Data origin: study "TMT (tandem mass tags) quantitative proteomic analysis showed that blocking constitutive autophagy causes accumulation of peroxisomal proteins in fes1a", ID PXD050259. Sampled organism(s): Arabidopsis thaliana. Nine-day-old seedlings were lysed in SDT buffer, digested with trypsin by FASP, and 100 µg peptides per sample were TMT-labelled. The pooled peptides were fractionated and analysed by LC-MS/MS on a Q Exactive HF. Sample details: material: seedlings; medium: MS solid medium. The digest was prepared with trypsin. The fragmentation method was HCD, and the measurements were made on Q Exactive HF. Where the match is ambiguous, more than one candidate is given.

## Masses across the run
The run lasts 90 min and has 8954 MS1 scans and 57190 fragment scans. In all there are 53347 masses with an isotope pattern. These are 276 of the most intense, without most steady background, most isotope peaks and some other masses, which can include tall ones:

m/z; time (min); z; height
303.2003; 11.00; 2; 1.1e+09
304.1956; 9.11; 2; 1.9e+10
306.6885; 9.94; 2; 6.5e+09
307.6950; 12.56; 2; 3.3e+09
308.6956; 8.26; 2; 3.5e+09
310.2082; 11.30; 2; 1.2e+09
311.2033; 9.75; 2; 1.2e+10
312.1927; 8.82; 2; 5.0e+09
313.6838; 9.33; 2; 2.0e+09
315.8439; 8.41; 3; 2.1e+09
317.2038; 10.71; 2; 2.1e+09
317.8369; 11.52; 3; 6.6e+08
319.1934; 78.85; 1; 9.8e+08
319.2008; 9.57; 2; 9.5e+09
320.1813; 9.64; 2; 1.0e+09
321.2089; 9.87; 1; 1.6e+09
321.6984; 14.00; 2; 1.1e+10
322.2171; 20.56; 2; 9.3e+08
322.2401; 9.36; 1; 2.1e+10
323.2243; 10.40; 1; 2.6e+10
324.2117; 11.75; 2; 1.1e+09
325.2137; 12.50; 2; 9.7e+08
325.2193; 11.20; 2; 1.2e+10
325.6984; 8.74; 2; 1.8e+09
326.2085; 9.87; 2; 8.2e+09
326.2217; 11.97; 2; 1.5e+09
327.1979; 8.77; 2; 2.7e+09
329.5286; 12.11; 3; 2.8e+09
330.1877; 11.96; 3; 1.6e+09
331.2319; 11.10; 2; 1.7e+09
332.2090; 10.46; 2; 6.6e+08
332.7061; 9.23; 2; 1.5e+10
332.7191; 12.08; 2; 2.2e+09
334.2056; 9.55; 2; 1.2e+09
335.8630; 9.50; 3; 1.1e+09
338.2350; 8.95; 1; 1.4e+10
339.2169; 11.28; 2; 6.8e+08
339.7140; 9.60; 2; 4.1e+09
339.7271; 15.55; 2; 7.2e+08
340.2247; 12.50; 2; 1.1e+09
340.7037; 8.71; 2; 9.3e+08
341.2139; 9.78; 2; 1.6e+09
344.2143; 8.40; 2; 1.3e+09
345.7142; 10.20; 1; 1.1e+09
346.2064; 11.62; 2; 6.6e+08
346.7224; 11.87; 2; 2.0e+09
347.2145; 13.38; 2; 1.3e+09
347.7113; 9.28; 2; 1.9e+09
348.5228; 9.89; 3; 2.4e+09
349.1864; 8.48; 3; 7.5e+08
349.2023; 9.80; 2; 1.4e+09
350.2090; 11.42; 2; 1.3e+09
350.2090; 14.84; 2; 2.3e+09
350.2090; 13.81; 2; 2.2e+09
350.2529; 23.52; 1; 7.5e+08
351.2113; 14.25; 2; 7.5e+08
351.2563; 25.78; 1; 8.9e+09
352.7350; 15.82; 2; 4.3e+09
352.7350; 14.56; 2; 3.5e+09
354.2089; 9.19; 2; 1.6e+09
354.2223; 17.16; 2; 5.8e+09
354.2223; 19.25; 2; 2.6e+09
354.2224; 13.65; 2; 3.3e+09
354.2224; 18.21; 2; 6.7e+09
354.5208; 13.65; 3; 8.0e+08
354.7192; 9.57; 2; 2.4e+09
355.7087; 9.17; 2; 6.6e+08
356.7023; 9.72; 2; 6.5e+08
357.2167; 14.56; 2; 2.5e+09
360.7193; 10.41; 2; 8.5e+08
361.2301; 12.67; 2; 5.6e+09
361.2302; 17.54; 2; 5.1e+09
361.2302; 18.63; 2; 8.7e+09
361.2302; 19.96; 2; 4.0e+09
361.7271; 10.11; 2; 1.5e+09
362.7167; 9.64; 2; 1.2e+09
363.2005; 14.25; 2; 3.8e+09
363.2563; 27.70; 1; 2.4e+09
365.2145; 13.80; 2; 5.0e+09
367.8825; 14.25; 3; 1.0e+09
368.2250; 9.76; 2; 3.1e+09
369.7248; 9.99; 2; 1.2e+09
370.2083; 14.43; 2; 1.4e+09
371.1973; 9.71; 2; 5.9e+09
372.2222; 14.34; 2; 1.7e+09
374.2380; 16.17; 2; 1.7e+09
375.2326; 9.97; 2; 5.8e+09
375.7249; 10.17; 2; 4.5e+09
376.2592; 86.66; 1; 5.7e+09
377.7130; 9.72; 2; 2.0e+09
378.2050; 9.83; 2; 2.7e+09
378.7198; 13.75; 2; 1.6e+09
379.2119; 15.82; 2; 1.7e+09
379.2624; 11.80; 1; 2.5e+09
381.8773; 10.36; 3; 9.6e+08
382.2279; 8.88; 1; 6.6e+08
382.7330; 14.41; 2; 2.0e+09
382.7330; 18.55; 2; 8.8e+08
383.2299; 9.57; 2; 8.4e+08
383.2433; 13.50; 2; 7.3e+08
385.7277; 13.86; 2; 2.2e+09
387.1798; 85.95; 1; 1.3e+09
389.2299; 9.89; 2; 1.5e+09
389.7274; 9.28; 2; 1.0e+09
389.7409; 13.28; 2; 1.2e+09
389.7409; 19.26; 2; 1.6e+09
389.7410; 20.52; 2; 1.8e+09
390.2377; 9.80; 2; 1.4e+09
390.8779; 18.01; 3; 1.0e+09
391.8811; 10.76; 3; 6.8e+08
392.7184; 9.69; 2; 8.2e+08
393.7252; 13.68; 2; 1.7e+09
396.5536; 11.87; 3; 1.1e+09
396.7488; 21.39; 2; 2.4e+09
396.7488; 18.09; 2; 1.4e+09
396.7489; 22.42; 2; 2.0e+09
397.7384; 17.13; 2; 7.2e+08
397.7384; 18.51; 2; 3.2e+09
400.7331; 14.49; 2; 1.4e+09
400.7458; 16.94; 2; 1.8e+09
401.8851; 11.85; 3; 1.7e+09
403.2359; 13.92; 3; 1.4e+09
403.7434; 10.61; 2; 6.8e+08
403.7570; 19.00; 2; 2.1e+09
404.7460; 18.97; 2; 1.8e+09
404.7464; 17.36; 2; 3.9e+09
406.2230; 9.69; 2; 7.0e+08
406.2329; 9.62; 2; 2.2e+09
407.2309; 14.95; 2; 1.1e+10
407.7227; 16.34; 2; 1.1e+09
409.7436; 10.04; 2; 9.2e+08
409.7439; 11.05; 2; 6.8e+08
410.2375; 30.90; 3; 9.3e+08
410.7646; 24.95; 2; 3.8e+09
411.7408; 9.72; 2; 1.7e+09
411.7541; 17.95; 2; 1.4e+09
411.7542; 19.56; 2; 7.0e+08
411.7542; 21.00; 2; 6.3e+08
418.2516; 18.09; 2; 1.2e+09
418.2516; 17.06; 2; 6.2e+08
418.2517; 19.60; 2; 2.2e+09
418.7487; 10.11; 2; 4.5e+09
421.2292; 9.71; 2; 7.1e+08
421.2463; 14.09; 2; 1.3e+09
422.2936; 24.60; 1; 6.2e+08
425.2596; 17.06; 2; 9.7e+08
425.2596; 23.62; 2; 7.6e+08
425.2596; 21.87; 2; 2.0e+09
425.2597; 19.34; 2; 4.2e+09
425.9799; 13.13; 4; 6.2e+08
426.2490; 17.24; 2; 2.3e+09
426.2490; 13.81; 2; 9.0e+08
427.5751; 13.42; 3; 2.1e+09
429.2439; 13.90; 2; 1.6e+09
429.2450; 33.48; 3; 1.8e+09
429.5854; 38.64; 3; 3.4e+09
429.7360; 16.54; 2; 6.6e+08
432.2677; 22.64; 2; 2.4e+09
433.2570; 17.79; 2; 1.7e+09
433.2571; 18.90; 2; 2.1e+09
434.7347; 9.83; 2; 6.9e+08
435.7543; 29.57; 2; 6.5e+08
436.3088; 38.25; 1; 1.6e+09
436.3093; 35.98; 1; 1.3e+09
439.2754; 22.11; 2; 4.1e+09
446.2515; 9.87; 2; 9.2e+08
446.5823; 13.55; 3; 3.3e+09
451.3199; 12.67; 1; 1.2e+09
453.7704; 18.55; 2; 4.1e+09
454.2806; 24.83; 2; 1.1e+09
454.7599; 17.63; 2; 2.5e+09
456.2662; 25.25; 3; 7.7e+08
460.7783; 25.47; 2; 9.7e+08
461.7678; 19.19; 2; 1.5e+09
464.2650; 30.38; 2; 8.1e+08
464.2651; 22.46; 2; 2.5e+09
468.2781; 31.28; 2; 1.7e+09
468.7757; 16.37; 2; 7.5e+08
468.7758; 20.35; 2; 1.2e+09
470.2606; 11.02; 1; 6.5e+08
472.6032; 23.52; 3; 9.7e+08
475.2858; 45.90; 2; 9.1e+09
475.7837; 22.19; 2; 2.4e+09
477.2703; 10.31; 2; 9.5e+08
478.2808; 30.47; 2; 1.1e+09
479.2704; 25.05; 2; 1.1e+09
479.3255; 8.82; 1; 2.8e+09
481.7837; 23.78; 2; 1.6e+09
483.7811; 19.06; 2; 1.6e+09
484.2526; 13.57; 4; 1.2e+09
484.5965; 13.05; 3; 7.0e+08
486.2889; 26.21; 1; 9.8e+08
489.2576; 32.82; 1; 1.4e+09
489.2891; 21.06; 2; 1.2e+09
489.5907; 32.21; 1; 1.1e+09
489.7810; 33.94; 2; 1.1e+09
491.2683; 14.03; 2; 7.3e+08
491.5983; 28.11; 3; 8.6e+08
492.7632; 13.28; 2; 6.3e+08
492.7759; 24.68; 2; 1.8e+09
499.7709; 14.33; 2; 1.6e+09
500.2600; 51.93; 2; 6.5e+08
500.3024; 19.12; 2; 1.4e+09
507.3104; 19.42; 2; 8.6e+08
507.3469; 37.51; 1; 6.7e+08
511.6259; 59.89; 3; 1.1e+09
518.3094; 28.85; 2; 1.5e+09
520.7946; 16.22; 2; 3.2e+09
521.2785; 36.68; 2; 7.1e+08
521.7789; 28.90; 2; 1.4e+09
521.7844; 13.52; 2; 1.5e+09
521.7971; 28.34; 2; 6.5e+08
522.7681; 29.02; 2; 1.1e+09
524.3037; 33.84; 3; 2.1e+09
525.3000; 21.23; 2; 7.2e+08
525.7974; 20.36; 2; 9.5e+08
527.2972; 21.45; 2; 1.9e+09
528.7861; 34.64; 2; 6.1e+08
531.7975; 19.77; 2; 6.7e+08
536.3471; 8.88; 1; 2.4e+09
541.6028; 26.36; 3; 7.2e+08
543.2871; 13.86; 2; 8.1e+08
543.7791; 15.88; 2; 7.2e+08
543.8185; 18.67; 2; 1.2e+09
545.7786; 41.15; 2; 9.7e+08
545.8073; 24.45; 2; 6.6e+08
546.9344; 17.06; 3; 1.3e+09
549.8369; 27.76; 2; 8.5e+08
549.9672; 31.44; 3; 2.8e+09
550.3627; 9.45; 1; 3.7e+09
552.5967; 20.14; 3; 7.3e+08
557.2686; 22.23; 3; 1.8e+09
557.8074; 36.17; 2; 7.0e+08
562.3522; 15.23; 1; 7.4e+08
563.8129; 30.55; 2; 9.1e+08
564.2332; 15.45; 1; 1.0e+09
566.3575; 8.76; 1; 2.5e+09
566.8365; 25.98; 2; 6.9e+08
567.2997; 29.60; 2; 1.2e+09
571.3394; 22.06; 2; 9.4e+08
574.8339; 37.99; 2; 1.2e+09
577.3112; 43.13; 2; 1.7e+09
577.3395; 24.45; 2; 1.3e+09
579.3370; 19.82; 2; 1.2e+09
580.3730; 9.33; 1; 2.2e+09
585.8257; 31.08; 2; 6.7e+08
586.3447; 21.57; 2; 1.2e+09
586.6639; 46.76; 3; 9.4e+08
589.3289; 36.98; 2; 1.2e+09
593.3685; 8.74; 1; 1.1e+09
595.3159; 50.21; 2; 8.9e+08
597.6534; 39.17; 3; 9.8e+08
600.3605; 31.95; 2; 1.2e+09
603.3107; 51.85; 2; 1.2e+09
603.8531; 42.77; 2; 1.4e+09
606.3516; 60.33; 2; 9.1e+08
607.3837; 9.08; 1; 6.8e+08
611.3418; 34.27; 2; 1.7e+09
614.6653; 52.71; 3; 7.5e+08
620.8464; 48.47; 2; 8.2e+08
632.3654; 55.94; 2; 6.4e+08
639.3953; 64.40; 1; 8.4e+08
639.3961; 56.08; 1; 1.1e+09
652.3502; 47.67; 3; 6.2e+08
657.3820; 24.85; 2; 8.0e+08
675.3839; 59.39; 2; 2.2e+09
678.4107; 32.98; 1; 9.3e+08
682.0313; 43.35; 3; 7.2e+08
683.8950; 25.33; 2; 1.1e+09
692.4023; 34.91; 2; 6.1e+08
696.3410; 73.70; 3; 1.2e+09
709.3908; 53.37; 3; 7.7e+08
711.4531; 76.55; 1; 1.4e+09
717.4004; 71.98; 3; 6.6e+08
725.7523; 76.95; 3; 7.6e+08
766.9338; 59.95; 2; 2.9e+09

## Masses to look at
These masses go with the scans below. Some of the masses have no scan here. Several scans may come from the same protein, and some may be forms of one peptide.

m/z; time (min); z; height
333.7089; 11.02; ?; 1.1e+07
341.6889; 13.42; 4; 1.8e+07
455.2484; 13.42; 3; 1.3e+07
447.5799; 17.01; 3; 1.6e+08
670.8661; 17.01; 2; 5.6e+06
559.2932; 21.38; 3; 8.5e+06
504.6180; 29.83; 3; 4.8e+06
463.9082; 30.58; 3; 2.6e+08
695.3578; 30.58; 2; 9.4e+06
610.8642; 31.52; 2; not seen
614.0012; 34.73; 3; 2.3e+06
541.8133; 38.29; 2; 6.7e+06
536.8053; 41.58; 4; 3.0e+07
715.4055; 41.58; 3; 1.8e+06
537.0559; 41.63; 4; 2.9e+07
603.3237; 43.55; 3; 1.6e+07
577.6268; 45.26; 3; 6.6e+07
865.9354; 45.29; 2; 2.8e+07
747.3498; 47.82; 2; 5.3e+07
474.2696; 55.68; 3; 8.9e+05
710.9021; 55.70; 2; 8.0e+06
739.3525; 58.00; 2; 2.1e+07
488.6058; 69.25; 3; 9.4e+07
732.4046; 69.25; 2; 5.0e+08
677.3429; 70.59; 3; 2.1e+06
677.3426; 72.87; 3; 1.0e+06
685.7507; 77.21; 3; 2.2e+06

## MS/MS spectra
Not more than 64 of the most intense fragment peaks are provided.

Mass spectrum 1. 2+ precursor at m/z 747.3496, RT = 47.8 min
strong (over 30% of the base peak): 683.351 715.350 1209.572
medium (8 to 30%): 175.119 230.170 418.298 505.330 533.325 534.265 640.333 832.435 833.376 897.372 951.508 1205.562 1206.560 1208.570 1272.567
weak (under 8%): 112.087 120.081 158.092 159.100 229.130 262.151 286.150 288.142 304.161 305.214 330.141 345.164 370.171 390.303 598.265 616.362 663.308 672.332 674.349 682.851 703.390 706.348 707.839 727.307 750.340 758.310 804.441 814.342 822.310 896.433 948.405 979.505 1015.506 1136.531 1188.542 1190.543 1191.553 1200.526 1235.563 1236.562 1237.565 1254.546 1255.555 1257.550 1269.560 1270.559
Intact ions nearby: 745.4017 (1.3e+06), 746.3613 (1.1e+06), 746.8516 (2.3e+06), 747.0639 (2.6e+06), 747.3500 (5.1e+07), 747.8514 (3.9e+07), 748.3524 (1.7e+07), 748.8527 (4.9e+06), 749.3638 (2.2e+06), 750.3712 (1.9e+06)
Explained peaks:
175.12 → y1 +R
304.16 → y2 +E
598.27 → y4 +FM(+15.99)
727.31 → y5 +E
814.34 → y6 +S
418.30 → b1 +(+304.21)-L
533.33 → b2 +D
896.43 → b5 +M(+15.99)SE
1190.54 → b7 +FM(+15.99)
158.09 → y1-17
286.15 → y2-18
534.27 → y4-64
663.31 → y5-64
750.34 → y6-64
897.37 → y7-64
616.36 → b3-64
703.39 → b4-64
832.44 → b5-64
979.51 → b6-64
390.30 → a1
505.33 → a2
715.35 → precursor-64^2
112.09 → immonium R-17
120.08 → immonium F
305.21 → whole tag
Sequences that fit:
1. (+304.21)-LDM(+15.99)SEFM(+15.99)ER - 0.65
2. (+304.21)-LDM(+15.99)SEYMER - 0.35

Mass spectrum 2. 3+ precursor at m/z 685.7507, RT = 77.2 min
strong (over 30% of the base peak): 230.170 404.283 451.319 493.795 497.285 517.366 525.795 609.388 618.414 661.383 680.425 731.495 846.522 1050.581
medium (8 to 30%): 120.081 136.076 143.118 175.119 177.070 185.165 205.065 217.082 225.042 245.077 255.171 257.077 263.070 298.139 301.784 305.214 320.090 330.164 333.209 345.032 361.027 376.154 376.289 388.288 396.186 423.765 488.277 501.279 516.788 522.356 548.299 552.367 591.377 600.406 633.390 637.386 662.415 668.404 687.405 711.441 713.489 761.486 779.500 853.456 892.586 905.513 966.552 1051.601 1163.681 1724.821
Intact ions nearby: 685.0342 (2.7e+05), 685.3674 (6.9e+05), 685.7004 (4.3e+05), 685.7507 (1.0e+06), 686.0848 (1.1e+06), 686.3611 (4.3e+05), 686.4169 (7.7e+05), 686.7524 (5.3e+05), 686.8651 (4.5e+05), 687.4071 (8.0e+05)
Explained peaks:
451.32 → y1 +K(+304.21)
552.37 → y2 +T
609.39 → y3 +G
680.43 → y4 +A
779.50 → y5 +V
892.59 → y6 +L
404.28 → b1 +(+304.21)-V
517.37 → b2 +I
618.41 → b3 +T
731.50 → b4 +L
846.52 → b5 +D
1050.58 → b7 +M(+15.99)G
591.38 → y3-18
662.42 → y4-18
761.49 → y5-18
600.41 → b3-18
713.49 → b4-18
376.29 → a1
177.07 → M(+15.99)G-28 internal
205.07 → M(+15.99)G internal
263.07 → DM(+15.99) internal
320.09 → DM(+15.99)G internal
330.16 → TLD internal
376.15 → LDM(+15.99) internal
305.21 → whole tag
Sequences that fit:
1. (+304.21)-VITLDM(+15.99)GLLVAGTK(+304.21) - 0.99

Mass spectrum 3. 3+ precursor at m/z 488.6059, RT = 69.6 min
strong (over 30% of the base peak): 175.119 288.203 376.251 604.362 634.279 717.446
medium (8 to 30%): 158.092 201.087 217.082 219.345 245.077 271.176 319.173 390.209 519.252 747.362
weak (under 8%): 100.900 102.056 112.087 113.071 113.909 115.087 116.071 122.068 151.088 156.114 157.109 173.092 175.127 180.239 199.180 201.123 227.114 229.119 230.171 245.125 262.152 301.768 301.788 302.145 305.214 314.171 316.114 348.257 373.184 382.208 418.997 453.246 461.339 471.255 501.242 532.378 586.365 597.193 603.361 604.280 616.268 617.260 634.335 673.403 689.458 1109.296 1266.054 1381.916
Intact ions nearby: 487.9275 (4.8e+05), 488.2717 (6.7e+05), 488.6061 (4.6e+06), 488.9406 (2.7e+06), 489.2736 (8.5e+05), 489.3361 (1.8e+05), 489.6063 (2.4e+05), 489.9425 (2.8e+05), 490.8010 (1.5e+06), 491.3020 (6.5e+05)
Explained peaks:
175.12 → y1 +R
262.15 → y2 +S
319.17 → y3 +G
390.21 → y4 +A
519.25 → y5 +E
634.28 → y6 +D
747.36 → y7 +I
376.25 → b1 +(+304.21)-A
604.36 → b3 +ID
717.45 → b4 +L
157.11 → y1-18
158.09 → y1-17
245.13 → y2-17
302.15 → y3-17
373.18 → y4-17
501.24 → y5-18
616.27 → y6-18
348.26 → a1
461.34 → a2
173.09 → EA-28 internal
201.09 → EA internal
201.12 → ID-28 internal
217.08 → DE-28 internal
229.12 → ID internal
245.08 → DE internal
316.11 → DEA internal
102.06 → immonium E
112.09 → immonium R-17
305.21 → whole tag
Sequences that fit:
1. (+304.21)-AIDLIDEAGSR - 0.99

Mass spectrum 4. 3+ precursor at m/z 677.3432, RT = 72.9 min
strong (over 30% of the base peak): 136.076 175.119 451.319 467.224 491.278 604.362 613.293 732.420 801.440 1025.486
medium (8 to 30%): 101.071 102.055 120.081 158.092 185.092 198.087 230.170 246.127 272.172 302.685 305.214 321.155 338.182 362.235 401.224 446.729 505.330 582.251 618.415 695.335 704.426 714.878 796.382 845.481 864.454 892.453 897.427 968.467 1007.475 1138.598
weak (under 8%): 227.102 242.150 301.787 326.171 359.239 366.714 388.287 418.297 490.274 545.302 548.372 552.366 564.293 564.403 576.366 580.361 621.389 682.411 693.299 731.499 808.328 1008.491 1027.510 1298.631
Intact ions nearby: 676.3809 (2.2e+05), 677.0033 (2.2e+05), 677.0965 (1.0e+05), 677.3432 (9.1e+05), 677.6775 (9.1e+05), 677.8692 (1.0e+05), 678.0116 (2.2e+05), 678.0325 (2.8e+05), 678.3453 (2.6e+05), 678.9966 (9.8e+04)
Explained peaks:
175.12 → y1 +R
338.18 → y2 +Y
467.22 → y3 +E
582.25 → y4 +D
695.34 → y5 +L
796.38 → y6 +T
897.43 → y7 +T
968.47 → y8 +A
1025.49 → y9 +G
362.24 → b1 +(+304.21)-G
491.28 → b2 +E
604.36 → b3 +L
732.42 → b4 +Q
892.45 → b5 +C(+57.02)
158.09 → y1-17
321.16 → y2-17
1007.48 → y9-18
576.37 → a3
704.43 → a4
864.45 → a5
242.15 → LQ internal
101.07 → immonium Q
102.06 → immonium E
136.08 → immonium Y
305.21 → whole tag
Sequences that fit:
1. (+304.21)-GELQC(+57.02)IGATTLDEYR - 0.50
2. (+304.21)-GELQC(+57.02)IGATTIDEYR - 0.50

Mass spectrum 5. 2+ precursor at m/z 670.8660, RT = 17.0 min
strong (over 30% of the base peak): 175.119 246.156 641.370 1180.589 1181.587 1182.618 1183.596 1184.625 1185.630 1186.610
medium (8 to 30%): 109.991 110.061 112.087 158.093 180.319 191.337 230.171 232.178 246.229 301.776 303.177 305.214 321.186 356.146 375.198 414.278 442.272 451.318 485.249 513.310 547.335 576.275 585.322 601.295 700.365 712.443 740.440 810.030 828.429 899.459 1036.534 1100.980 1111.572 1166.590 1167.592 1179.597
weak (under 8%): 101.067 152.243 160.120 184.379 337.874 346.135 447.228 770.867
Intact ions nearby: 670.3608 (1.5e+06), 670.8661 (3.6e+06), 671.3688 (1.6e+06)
Explained peaks:
175.12 → y1 +R
246.16 → y2 +A
375.20 → y3 +E
601.30 → y5 +PE
700.37 → y6 +V
828.43 → y7 +Q
899.46 → y8 +A
442.27 → b1 +(+304.21)-H
513.31 → b2 +A
641.37 → b3 +Q
740.44 → b4 +V
158.09 → y1-17
414.28 → a1
712.44 → a4
356.15 → PEE internal
112.09 → immonium R-17
305.21 → whole tag
Sequences that fit:
1. (+304.21)-HAQVPEEAR - 0.99

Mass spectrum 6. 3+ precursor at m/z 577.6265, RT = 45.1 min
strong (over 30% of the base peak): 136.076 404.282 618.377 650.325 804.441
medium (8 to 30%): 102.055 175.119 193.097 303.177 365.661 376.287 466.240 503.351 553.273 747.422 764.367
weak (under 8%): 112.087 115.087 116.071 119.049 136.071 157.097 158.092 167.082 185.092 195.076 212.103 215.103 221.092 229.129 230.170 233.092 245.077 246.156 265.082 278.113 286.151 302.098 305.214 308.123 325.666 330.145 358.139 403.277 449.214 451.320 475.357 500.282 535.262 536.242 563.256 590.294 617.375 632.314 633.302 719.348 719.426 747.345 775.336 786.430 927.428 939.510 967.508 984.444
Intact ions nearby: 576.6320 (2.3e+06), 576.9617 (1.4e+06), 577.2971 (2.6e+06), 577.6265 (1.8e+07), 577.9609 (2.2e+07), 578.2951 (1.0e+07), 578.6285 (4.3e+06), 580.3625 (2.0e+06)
Explained peaks:
175.12 → y1 +R
246.16 → y2 +A
303.18 → y3 +G
466.24 → y4 +Y
553.27 → y5 +S
650.33 → y6 +P
325.67 → y6^2
764.37 → y7 +N
927.43 → y8 +Y
984.44 → y9 +G
404.28 → b1 +(+304.21)-V
503.35 → b2 +V
618.38 → b3 +D
747.42 → b4 +E
804.44 → b5 +G
967.51 → b6 +Y
158.09 → y1-17
229.13 → y2-17
286.15 → y3-17
449.21 → y4-17
535.26 → y5-18
536.24 → y5-17
632.31 → y6-18
633.30 → y6-17
747.35 → y7-17
786.43 → b5-18
376.29 → a1
475.36 → a2
719.43 → a4
939.51 → a6
157.10 → PS-28 internal
167.08 → PS-18 internal
185.09 → PS internal
193.10 → GY-28 internal
212.10 → NP internal
215.10 → VD internal
221.09 → GY internal
245.08 → DE internal
278.11 → YN internal
302.10 → DEG internal
308.12 → SYG internal
102.06 → immonium E
112.09 → immonium R-17
136.08 → immonium Y
305.21 → whole tag
Sequences that fit:
1. (+304.21)-VVDEGYNPSYGAR - 0.99

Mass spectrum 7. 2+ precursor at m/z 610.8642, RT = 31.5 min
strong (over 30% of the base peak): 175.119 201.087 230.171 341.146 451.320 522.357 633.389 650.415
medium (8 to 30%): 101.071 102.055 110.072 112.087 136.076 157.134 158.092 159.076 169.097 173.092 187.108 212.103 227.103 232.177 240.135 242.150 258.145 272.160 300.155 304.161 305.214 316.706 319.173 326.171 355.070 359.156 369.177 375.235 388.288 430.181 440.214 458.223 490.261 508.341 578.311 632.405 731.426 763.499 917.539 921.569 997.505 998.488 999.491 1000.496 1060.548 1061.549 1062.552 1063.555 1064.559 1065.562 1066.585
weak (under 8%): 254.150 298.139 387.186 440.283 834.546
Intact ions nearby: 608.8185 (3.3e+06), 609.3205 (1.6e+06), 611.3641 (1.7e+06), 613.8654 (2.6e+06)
Explained peaks:
451.32 → y1 +K(+304.21)
522.36 → y2 +A
650.42 → y3 +Q
763.50 → y4 +I
921.57 → y6 +SA
201.09 → b2 +AE
300.16 → b3 +V
387.19 → b4 +S
458.22 → b5 +A
632.41 → y3-18
633.39 → y3-17
369.18 → b4-18
440.21 → b5-18
173.09 → a2
272.16 → a3
159.08 → SA internal
169.10 → VS-18 internal
187.11 → VS internal
240.14 → VSA-18 internal
242.15 → IQ internal
258.15 → VSA internal
101.07 → immonium Q
102.06 → immonium E
305.21 → whole tag
Sequences that fit:
1. AEVSAIQAK(+304.21) - 0.99

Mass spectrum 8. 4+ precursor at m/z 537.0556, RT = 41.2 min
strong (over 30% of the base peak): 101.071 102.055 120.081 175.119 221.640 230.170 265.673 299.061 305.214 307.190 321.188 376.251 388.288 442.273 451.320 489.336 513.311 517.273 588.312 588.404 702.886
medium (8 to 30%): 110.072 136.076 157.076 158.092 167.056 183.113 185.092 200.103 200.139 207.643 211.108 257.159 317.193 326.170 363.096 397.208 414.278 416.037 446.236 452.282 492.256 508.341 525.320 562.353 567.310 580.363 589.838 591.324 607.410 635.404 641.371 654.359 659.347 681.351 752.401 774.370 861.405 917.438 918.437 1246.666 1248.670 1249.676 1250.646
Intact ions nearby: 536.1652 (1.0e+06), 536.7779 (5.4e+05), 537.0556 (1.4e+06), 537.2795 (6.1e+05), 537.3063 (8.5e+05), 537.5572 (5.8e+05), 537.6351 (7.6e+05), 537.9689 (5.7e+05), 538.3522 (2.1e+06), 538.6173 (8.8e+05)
Explained peaks:
451.32 → y1 +K(+304.21)
580.36 → y2 +E
525.32 → y6^2
589.84 → y7^2 +E
654.36 → y8^2 +E
702.89 → y9^2 +P
442.27 → b1 +(+304.21)-H
221.64 → b1^2
513.31 → b2 +A
257.16 → b2^2
641.37 → b3 +Q
321.19 → b3^2
562.35 → y2-18
414.28 → a1
326.17 → VPE internal
101.07 → immonium Q
102.06 → immonium E
110.07 → immonium H
305.21 → whole tag
Sequences that fit:
1. (+304.21)-HAQVPEEARELEK(+304.21) with an M+1 precursor - 0.99

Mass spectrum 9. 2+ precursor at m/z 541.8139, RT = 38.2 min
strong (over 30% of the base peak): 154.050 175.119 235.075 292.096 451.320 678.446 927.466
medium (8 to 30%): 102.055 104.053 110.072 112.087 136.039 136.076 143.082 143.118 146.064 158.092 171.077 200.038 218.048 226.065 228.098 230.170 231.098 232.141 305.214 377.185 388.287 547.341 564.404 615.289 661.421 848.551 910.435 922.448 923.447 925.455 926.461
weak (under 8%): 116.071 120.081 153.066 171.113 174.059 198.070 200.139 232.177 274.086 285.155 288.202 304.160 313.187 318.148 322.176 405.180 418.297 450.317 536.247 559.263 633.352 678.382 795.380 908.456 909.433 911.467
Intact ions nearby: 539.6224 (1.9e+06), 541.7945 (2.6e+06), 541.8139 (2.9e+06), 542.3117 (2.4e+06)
Explained peaks:
451.32 → y1 +K(+304.21)
564.40 → y2 +L
678.45 → y3 +N
848.55 → y5 +GI
235.08 → b2 +SM(+15.99)
292.10 → b3 +G
405.18 → b4 +I
661.42 → y3-17
171.08 → b2-64
228.10 → b3-64
274.09 → b3-18
377.19 → a4
285.16 → GIN internal
318.15 → M(+15.99)GI internal
104.05 → immonium M
305.21 → whole tag
Sequences that fit:
1. SM(+15.99)GINLK(+304.21) - 0.98

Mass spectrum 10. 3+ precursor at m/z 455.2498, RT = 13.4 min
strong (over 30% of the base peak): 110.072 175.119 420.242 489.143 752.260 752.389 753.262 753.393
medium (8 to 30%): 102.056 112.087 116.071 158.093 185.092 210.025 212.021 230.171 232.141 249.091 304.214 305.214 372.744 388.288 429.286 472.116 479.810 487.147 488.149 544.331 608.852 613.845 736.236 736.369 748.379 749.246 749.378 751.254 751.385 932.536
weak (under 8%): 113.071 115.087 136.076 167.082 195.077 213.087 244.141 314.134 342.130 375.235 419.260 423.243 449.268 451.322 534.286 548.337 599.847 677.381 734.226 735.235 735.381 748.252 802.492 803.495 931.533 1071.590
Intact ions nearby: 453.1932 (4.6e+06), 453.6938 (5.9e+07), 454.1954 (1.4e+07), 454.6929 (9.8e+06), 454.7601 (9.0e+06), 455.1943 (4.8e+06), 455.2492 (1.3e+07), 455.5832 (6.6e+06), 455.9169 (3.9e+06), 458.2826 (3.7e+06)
Explained peaks:
175.12 → y1 +R
304.21 → y2^2 +K(+304.21)
372.74 → y3^2 +H
429.29 → y4^2 +L
479.81 → y5^2 +T
544.33 → y6^2 +E
608.85 → y7^2 +E
158.09 → y1-17
599.85 → y7-18^2
213.09 → b2-64
342.13 → b3-64
249.09 → a2
102.06 → immonium E
110.07 → immonium H
112.09 → immonium R-17
305.21 → whole tag
Sequences that fit:
1. M(+15.99)EETLHK(+304.21)R - 0.99

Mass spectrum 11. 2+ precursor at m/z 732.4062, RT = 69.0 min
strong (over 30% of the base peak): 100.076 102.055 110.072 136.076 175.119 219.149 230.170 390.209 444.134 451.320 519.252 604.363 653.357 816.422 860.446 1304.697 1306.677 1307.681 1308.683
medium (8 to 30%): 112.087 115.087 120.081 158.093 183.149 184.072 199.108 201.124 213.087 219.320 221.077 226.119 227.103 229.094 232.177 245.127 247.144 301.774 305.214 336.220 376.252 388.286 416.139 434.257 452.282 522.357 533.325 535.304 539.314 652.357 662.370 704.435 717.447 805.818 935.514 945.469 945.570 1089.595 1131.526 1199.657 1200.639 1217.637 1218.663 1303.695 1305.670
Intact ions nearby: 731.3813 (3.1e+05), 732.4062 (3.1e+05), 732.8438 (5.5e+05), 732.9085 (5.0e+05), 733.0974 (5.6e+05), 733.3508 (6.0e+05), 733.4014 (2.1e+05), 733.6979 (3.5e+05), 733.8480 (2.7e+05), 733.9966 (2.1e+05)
Same neutral mass as scan 3, in a different charge state. Recurring here: scan 3's b1, b3, b4, y1, y4 and y5.
Explained peaks:
175.12 → y1 +R
390.21 → y4 +AGS
519.25 → y5 +E
860.45 → y8 +LID
376.25 → b1 +(+304.21)-A
604.36 → b3 +ID
717.45 → b4 +L
158.09 → y1-17
245.13 → y2-17
102.06 → immonium E
112.09 → immonium R-17
305.21 → whole tag
Sequences that fit:
1. (+304.21)-AIDLIDEAGSR - 0.99

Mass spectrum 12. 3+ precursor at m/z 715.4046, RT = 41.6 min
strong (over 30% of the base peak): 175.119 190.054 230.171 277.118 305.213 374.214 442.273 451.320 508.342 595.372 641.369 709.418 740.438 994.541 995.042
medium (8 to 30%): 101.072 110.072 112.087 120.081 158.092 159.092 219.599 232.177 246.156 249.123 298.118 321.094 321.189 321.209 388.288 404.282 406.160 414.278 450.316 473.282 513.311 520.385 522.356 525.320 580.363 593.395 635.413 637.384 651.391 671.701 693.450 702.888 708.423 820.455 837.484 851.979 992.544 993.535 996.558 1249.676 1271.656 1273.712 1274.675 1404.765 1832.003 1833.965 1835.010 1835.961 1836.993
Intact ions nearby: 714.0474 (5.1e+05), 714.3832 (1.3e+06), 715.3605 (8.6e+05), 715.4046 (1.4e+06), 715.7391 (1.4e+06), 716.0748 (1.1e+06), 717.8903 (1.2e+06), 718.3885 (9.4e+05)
Relative to scan 5, this peptide measures about 803.47 Da heavier. The peaks in common include scan 5's b1, b2, b3 and b4. Shifted by that mass: scan 5's y5 to 1404.77 (y9 here).
Explained peaks:
451.32 → y1 +K(+304.21)
580.36 → y2 +E
693.45 → y3 +L
525.32 → y6^2 +ARE
1404.77 → y9 +PEE
702.89 → y9^2
442.27 → b1 +(+304.21)-H
513.31 → b2 +A
641.37 → b3 +Q
321.19 → b3^2
740.44 → b4 +V
837.48 → b5 +P
414.28 → a1
101.07 → immonium Q
110.07 → immonium H
112.09 → immonium R-17
305.21 → whole tag
Sequences that fit:
1. (+304.21)-HAQVPEEARELEK(+304.21) - 0.99

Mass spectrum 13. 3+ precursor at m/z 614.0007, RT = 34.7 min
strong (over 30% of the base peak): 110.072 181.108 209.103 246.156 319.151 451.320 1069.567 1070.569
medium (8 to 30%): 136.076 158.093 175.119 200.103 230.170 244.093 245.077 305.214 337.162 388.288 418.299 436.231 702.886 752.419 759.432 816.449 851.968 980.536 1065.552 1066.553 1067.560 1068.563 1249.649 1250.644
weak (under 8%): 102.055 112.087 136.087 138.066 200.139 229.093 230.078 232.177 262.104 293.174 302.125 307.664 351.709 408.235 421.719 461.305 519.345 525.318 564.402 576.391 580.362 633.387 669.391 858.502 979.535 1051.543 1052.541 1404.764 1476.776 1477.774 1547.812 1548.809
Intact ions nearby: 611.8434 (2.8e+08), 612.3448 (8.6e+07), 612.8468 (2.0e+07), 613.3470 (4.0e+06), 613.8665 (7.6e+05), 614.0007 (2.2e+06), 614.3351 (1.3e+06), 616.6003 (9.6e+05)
Against scan 12, this peptide measures about 304.21 Da lighter. Shared peaks include scan 12's y1, y2, y6^2, y9 and y9^2. Shifted by that mass: scan 12's b2 to 209.10, b3 to 337.16, b4 to 436.23.
Explained peaks:
451.32 → y1 +K(+304.21)
580.36 → y2 +E
525.32 → y6^2
1404.76 → y9 +PEE
702.89 → y9^2
752.42 → y10^2 +V
816.45 → y11^2 +Q
851.97 → y12^2 +A
209.10 → b2 +HA
337.16 → b3 +Q
436.23 → b4 +V
319.15 → b3-18
181.11 → a2
408.24 → a4
102.06 → immonium E
110.07 → immonium H
112.09 → immonium R-17
305.21 → whole tag
Sequences that fit:
1. HAQVPEEARELEK(+304.21) - 0.99

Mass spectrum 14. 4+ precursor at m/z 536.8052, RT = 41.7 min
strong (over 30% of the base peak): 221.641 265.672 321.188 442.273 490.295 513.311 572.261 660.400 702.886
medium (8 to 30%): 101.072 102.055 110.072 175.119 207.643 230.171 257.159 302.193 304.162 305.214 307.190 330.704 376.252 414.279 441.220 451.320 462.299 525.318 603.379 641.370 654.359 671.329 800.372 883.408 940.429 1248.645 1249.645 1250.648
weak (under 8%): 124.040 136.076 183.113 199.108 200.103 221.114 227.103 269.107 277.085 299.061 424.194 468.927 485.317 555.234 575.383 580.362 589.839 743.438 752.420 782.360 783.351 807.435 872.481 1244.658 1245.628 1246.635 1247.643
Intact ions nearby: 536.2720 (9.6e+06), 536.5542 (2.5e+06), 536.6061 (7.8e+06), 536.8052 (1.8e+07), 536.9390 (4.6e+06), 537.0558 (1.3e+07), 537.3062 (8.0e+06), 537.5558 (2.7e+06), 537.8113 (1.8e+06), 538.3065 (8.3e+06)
The same neutral mass as scan 12, at another charge and at about the same time. The peaks in common include that scan's b1, b2, b3, b3^2, y1, y2, y6^2 and y9^2.
Explained peaks:
451.32 → y1 +K(+304.21)
580.36 → y2 +E
525.32 → y6^2
589.84 → y7^2 +E
654.36 → y8^2 +E
702.89 → y9^2 +P
468.93 → y9^3
752.42 → y10^2 +V
442.27 → b1 +(+304.21)-H
221.64 → b1^2
513.31 → b2 +A
257.16 → b2^2
641.37 → b3 +Q
321.19 → b3^2
414.28 → a1
485.32 → a2
101.07 → immonium Q
102.06 → immonium E
110.07 → immonium H
305.21 → whole tag
Sequences that fit:
1. (+304.21)-HAQVPEEARELEK(+304.21) - 0.99

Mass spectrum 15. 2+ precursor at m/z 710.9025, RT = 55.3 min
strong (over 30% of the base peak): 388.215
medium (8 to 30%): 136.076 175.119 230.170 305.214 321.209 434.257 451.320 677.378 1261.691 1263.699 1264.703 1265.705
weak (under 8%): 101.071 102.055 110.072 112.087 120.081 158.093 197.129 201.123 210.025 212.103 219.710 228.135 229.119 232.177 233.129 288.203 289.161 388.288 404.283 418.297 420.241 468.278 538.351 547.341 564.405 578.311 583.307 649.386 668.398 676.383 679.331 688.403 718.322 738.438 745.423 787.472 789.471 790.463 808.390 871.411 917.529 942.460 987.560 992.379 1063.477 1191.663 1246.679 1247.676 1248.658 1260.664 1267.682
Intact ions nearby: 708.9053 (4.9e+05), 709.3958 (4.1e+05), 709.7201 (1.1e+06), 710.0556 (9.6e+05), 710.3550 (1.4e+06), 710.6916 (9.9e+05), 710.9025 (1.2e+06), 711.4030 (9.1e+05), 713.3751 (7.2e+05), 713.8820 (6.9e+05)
Explained peaks:
175.12 → y1 +R
745.42 → y6
987.56 → y8 +IE
434.26 → b1 +(+304.21)-E
547.34 → b2 +I
676.38 → b3 +E
789.47 → b4 +L
917.53 → b5 +Q
1246.68 → b8 +VTE
158.09 → y1-17
101.07 → immonium Q
102.06 → immonium E
112.09 → immonium R-17
305.21 → whole tag
1247.68 → b8 M+1
Sequences that fit:
1. (+304.21)-EIELQVTER - 0.90

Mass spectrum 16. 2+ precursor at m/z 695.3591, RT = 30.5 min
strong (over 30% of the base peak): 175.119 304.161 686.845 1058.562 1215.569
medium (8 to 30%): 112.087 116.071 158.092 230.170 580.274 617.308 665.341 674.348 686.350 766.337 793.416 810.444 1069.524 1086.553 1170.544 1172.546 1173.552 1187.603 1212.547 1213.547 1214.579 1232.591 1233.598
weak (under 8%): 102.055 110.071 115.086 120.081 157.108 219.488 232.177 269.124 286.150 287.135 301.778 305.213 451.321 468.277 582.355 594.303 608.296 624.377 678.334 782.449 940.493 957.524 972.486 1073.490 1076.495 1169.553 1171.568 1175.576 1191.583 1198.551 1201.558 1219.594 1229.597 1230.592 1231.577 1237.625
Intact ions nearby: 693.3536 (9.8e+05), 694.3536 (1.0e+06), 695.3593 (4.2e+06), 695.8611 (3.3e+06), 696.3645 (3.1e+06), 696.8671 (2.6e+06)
Explained peaks:
175.12 → y1 +R
304.16 → y2 +E
580.27 → y4 +FE
766.34 → y6 +GE
468.28 → b1 +(+304.21)-Y
624.38 → b2 +R
810.44 → b4 +GE
957.52 → b5 +F
1086.55 → b6 +E
608.30 → b7^2 +E
157.11 → y1-18
158.09 → y1-17
286.15 → y2-18
287.14 → y2-17
793.42 → b4-17
940.49 → b5-17
1069.52 → b6-17
782.45 → a4
1058.56 → a6
686.35 → precursor-18^2
686.85 → precursor-17^2
102.06 → immonium E
112.09 → immonium R-17
120.08 → immonium F
305.21 → whole tag
Sequences that fit:
1. (+304.21)-YRGEFEER - 0.99

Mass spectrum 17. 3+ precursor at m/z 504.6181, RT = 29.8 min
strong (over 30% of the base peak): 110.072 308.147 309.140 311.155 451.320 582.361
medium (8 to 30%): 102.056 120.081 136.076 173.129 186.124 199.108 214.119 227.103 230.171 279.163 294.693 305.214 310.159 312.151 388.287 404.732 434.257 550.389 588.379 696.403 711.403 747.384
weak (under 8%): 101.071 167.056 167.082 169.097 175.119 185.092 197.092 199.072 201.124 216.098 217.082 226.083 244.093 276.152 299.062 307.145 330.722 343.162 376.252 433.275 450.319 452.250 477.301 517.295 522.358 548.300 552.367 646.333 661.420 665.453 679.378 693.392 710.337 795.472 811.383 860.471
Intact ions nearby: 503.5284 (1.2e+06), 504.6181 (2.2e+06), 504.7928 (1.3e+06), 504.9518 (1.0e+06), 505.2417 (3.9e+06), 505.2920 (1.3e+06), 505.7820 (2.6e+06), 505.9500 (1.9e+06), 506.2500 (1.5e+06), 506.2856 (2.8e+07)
Explained peaks:
451.32 → y1 +K(+304.21)
588.38 → y2 +H
294.69 → y2^2
452.25 → b1 +(+304.21)-M(+15.99)
710.34 → b3 +EE
811.38 → b4 +T
517.30 → b2-64
646.33 → b3-64
747.38 → b4-64
860.47 → b5-64
102.06 → immonium E
110.07 → immonium H
305.21 → whole tag
Sequences that fit:
1. (+304.21)-M(+15.99)EETLHK(+304.21) - 0.95

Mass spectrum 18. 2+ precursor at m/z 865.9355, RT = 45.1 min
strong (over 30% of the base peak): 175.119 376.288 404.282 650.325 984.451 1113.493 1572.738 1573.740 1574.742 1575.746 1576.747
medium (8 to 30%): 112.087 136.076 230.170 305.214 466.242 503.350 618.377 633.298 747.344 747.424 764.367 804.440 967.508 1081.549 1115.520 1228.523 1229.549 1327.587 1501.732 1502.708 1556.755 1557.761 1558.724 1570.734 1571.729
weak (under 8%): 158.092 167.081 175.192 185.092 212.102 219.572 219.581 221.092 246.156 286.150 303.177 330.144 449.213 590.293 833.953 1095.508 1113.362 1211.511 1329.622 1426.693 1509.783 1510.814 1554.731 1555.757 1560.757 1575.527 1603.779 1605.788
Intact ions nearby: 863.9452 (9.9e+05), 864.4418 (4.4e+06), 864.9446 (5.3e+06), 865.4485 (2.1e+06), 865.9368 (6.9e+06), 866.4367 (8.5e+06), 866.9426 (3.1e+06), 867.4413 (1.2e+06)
Same neutral mass as scan 6, at another charge and at about the same time. Shared peaks include scan 6's b6, y1, y2, y3, y4, y6, y7 and y9.
Explained peaks:
175.12 → y1 +R
246.16 → y2 +A
303.18 → y3 +G
466.24 → y4 +Y
650.33 → y6 +PS
764.37 → y7 +N
984.45 → y9 +GY
1113.49 → y10 +E
1228.52 → y11 +D
1327.59 → y12 +V
404.28 → b1 +(+304.21)-V
503.35 → b2 +V
618.38 → b3 +D
747.42 → b4 +E
804.44 → b5 +G
967.51 → b6 +Y
1081.55 → b7 +N
1556.76 → b12
158.09 → y1-17
286.15 → y3-17
449.21 → y4-17
633.30 → y6-17
747.34 → y7-17
376.29 → a1
167.08 → PS-18 internal
185.09 → PS internal
212.10 → NP internal
221.09 → GY internal
112.09 → immonium R-17
136.08 → immonium Y
305.21 → whole tag
1557.76 → b12 M+1
Sequences that fit:
1. (+304.21)-VVDEGYNPSYGAR - 0.99

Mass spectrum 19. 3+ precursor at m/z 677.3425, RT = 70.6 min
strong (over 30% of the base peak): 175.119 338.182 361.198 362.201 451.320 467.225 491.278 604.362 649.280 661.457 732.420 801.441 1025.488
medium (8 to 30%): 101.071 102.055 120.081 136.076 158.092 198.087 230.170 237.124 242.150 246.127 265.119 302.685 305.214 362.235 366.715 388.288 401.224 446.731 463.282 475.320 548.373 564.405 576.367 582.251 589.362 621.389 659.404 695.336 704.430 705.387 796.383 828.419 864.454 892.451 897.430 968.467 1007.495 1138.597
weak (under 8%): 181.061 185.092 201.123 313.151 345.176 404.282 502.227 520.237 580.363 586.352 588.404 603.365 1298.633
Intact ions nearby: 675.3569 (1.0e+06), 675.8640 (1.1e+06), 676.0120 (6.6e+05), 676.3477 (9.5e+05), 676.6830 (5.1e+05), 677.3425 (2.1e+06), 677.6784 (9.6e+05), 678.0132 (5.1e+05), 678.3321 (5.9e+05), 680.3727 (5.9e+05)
Explained peaks:
175.12 → y1 +R
338.18 → y2 +Y
467.23 → y3 +E
582.25 → y4 +D
695.34 → y5 +L
796.38 → y6 +T
897.43 → y7 +T
968.47 → y8 +A
1025.49 → y9 +G
362.24 → b1 +(+304.21)-G
491.28 → b2 +E
604.36 → b3 +L
732.42 → b4 +Q
892.45 → b5 +C(+57.02)
158.09 → y1-17
586.35 → b3-18
463.28 → a2
576.37 → a3
704.43 → a4
864.45 → a5
242.15 → LQ internal
101.07 → immonium Q
102.06 → immonium E
136.08 → immonium Y
305.21 → whole tag
Sequences that fit:
1. (+304.21)-GELQC(+57.02)IGATTLDEYR - 0.50
2. (+304.21)-GELQC(+57.02)IGATTIDEYR - 0.50

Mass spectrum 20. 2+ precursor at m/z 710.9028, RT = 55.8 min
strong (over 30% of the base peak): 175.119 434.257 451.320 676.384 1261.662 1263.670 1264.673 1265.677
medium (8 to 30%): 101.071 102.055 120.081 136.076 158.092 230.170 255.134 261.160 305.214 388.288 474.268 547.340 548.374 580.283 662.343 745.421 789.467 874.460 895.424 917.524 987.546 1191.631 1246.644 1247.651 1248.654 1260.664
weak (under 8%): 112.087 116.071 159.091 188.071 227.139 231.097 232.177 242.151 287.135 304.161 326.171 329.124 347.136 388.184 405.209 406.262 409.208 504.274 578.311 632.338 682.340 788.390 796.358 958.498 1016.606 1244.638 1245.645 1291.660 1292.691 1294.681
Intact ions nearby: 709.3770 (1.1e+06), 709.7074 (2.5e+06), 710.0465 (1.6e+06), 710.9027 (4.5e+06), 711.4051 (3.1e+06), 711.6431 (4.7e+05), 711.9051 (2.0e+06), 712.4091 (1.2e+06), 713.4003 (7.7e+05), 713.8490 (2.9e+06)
The same precursor as scan 15. Recurring here: that scan's b1, b2, b3, b4, b5, y1, y6 and y8.
Explained peaks:
175.12 → y1 +R
304.16 → y2 +E
405.21 → y3 +T
504.27 → y4 +V
632.34 → y5 +Q
745.42 → y6 +L
874.46 → y7 +E
987.55 → y8 +I
434.26 → b1 +(+304.21)-E
547.34 → b2 +I
676.38 → b3 +E
789.47 → b4 +L
917.52 → b5 +Q
158.09 → y1-17
287.14 → y2-17
388.18 → y3-17
406.26 → a1
101.07 → immonium Q
102.06 → immonium E
112.09 → immonium R-17
305.21 → whole tag
Sequences that fit:
1. (+304.21)-EIELQVTER - 0.99

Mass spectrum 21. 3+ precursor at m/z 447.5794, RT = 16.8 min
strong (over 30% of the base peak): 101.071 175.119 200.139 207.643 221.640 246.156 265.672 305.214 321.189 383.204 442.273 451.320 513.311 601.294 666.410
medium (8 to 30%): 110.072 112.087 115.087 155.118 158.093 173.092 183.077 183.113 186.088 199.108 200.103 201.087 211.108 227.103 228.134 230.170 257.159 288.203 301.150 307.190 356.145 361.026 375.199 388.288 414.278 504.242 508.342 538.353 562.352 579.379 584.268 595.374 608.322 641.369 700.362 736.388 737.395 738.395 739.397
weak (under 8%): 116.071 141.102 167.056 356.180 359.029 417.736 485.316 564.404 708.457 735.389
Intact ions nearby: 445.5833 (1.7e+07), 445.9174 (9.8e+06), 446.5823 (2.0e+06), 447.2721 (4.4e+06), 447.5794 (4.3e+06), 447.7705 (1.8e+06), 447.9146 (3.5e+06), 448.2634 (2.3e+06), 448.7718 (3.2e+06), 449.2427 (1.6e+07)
The same neutral mass as scan 5, in a different charge state and at about the same time. Recurring here: that scan's b1, b2, b3, y1, y2, y3, y5 and y6.
Explained peaks:
175.12 → y1 +R
246.16 → y2 +A
375.20 → y3 +E
504.24 → y4 +E
601.29 → y5 +P
301.15 → y5^2
700.36 → y6 +V
442.27 → b1 +(+304.21)-H
221.64 → b1^2
513.31 → b2 +A
257.16 → b2^2
641.37 → b3 +Q
321.19 → b3^2
158.09 → y1-17
584.27 → y5-17
414.28 → a1
485.32 → a2
356.15 → PEE internal
101.07 → immonium Q
110.07 → immonium H
112.09 → immonium R-17
305.21 → whole tag
Sequences that fit:
1. (+304.21)-HAQVPEEAR - 0.99

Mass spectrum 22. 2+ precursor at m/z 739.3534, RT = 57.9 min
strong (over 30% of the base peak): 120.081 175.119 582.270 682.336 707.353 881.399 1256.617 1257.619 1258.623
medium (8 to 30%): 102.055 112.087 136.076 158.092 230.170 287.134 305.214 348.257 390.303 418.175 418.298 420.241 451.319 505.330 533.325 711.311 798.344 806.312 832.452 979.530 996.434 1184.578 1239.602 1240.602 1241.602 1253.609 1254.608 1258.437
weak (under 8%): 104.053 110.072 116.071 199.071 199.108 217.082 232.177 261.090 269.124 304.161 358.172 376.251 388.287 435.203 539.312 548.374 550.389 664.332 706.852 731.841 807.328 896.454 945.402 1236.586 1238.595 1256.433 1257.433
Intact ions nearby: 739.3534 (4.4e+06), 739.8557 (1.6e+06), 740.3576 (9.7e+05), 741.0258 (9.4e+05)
Explained peaks:
175.12 → y1 +R
304.16 → y2 +E
435.20 → y3 +M
582.27 → y4 +F
711.31 → y5 +E
798.34 → y6 +S
418.30 → b1 +(+304.21)-L
533.33 → b2 +D
158.09 → y1-17
287.13 → y2-17
418.18 → y3-17
390.30 → a1
505.33 → a2
707.35 → precursor-64^2
102.06 → immonium E
104.05 → immonium M
112.09 → immonium R-17
120.08 → immonium F
305.21 → whole tag
Sequences that fit:
1. (+304.21)-LDM(+15.99)SEFMER - 0.99

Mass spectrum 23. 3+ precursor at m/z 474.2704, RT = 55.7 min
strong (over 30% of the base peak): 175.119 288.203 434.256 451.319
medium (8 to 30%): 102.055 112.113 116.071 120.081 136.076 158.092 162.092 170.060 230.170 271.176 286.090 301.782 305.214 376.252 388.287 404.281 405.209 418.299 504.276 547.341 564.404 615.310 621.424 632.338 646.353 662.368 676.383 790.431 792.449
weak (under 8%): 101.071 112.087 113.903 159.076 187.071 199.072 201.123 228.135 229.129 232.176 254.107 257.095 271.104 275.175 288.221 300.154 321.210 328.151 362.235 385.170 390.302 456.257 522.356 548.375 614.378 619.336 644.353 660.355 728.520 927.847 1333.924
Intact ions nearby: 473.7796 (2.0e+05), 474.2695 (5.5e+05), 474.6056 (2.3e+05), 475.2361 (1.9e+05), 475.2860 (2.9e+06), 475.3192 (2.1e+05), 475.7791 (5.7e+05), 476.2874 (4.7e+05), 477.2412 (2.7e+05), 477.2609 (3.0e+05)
Same neutral mass as scan 15, at another charge and at about the same time. Recurring here: that scan's b1, b2, b3 and y1.
Explained peaks:
175.12 → y1 +R
405.21 → y3 +TE
504.28 → y4 +V
632.34 → y5 +Q
434.26 → b1 +(+304.21)-E
547.34 → b2 +I
676.38 → b3 +E
158.09 → y1-17
615.31 → y5-17
101.07 → immonium Q
102.06 → immonium E
112.09 → immonium R-17
305.21 → whole tag
Sequences that fit:
1. (+304.21)-EIELQVTER - 0.99

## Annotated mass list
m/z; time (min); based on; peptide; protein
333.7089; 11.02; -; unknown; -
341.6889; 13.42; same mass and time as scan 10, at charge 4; M(+15.99)EETLHK(+304.21)R; CLPC1
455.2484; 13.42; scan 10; M(+15.99)EETLHK(+304.21)R; CLPC1
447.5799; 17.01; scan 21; (+304.21)-HAQVPEEAR; CLPC1
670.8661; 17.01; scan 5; (+304.21)-HAQVPEEAR; CLPC1
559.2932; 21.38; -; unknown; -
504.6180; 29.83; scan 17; (+304.21)-M(+15.99)EETLHK(+304.21); CLPC1
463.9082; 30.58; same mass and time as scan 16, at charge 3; (+304.21)-YRGEFEER; CLPC1 (or a close relative)
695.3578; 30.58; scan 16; (+304.21)-YRGEFEER; CLPC1 (or a close relative)
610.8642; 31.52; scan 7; AEVSAIQAK(+304.21); CLPC1
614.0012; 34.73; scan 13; HAQVPEEARELEK(+304.21); CLPC1
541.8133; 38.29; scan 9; SM(+15.99)GINLK(+304.21); CLPC1 (or a close relative)
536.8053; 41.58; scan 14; (+304.21)-HAQVPEEARELEK(+304.21); CLPC1
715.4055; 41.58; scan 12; (+304.21)-HAQVPEEARELEK(+304.21); CLPC1
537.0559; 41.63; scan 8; (+304.21)-HAQVPEEARELEK(+304.21) with an M+1 precursor; CLPC1
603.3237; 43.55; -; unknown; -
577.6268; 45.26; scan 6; (+304.21)-VVDEGYNPSYGAR; CLPC1
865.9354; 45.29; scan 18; (+304.21)-VVDEGYNPSYGAR; CLPC1
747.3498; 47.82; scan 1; (+304.21)-LDM(+15.99)SEFM(+15.99)ER (uncertain); CLPC1 (or a close relative), if the peptide is right
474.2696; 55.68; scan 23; (+304.21)-EIELQVTER; CLPC1 (or a close relative)
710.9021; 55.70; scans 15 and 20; (+304.21)-EIELQVTER; CLPC1 (or a close relative)
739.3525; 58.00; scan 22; (+304.21)-LDM(+15.99)SEFMER; CLPC1 (or a close relative)
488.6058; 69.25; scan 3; (+304.21)-AIDLIDEAGSR; CLPC1 (or a close relative)
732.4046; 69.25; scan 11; (+304.21)-AIDLIDEAGSR; CLPC1 (or a close relative)
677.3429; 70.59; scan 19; (+304.21)-GELQC(+57.02)IGATTLDEYR (I or L uncertain); CLPC1 (or a close relative)
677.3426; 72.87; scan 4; (+304.21)-GELQC(+57.02)IGATTLDEYR (I or L uncertain); CLPC1 (or a close relative)
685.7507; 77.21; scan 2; (+304.21)-VITLDM(+15.99)GLLVAGTK(+304.21); CLPC1 (or a close relative)

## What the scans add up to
- Scans 2, 3, 4, 5, 6, 7, 8, 9, 10, 11, 12, 13, 14, 15, 16, 17, 18, 19, 20, 21, 22 and 23: 13 peptides of Chaperone protein ClpC1, chloroplastic (CLPC1, Q9FI56). These scans cover residues 144-150, 333-354, 401-415, 485-495, 500-512, 545-553, 602-609, 672-680, 841-849 and 854-866 of its 929 residues. 7 of the peptides could also come from a close relative. Scan 1 may belong here too.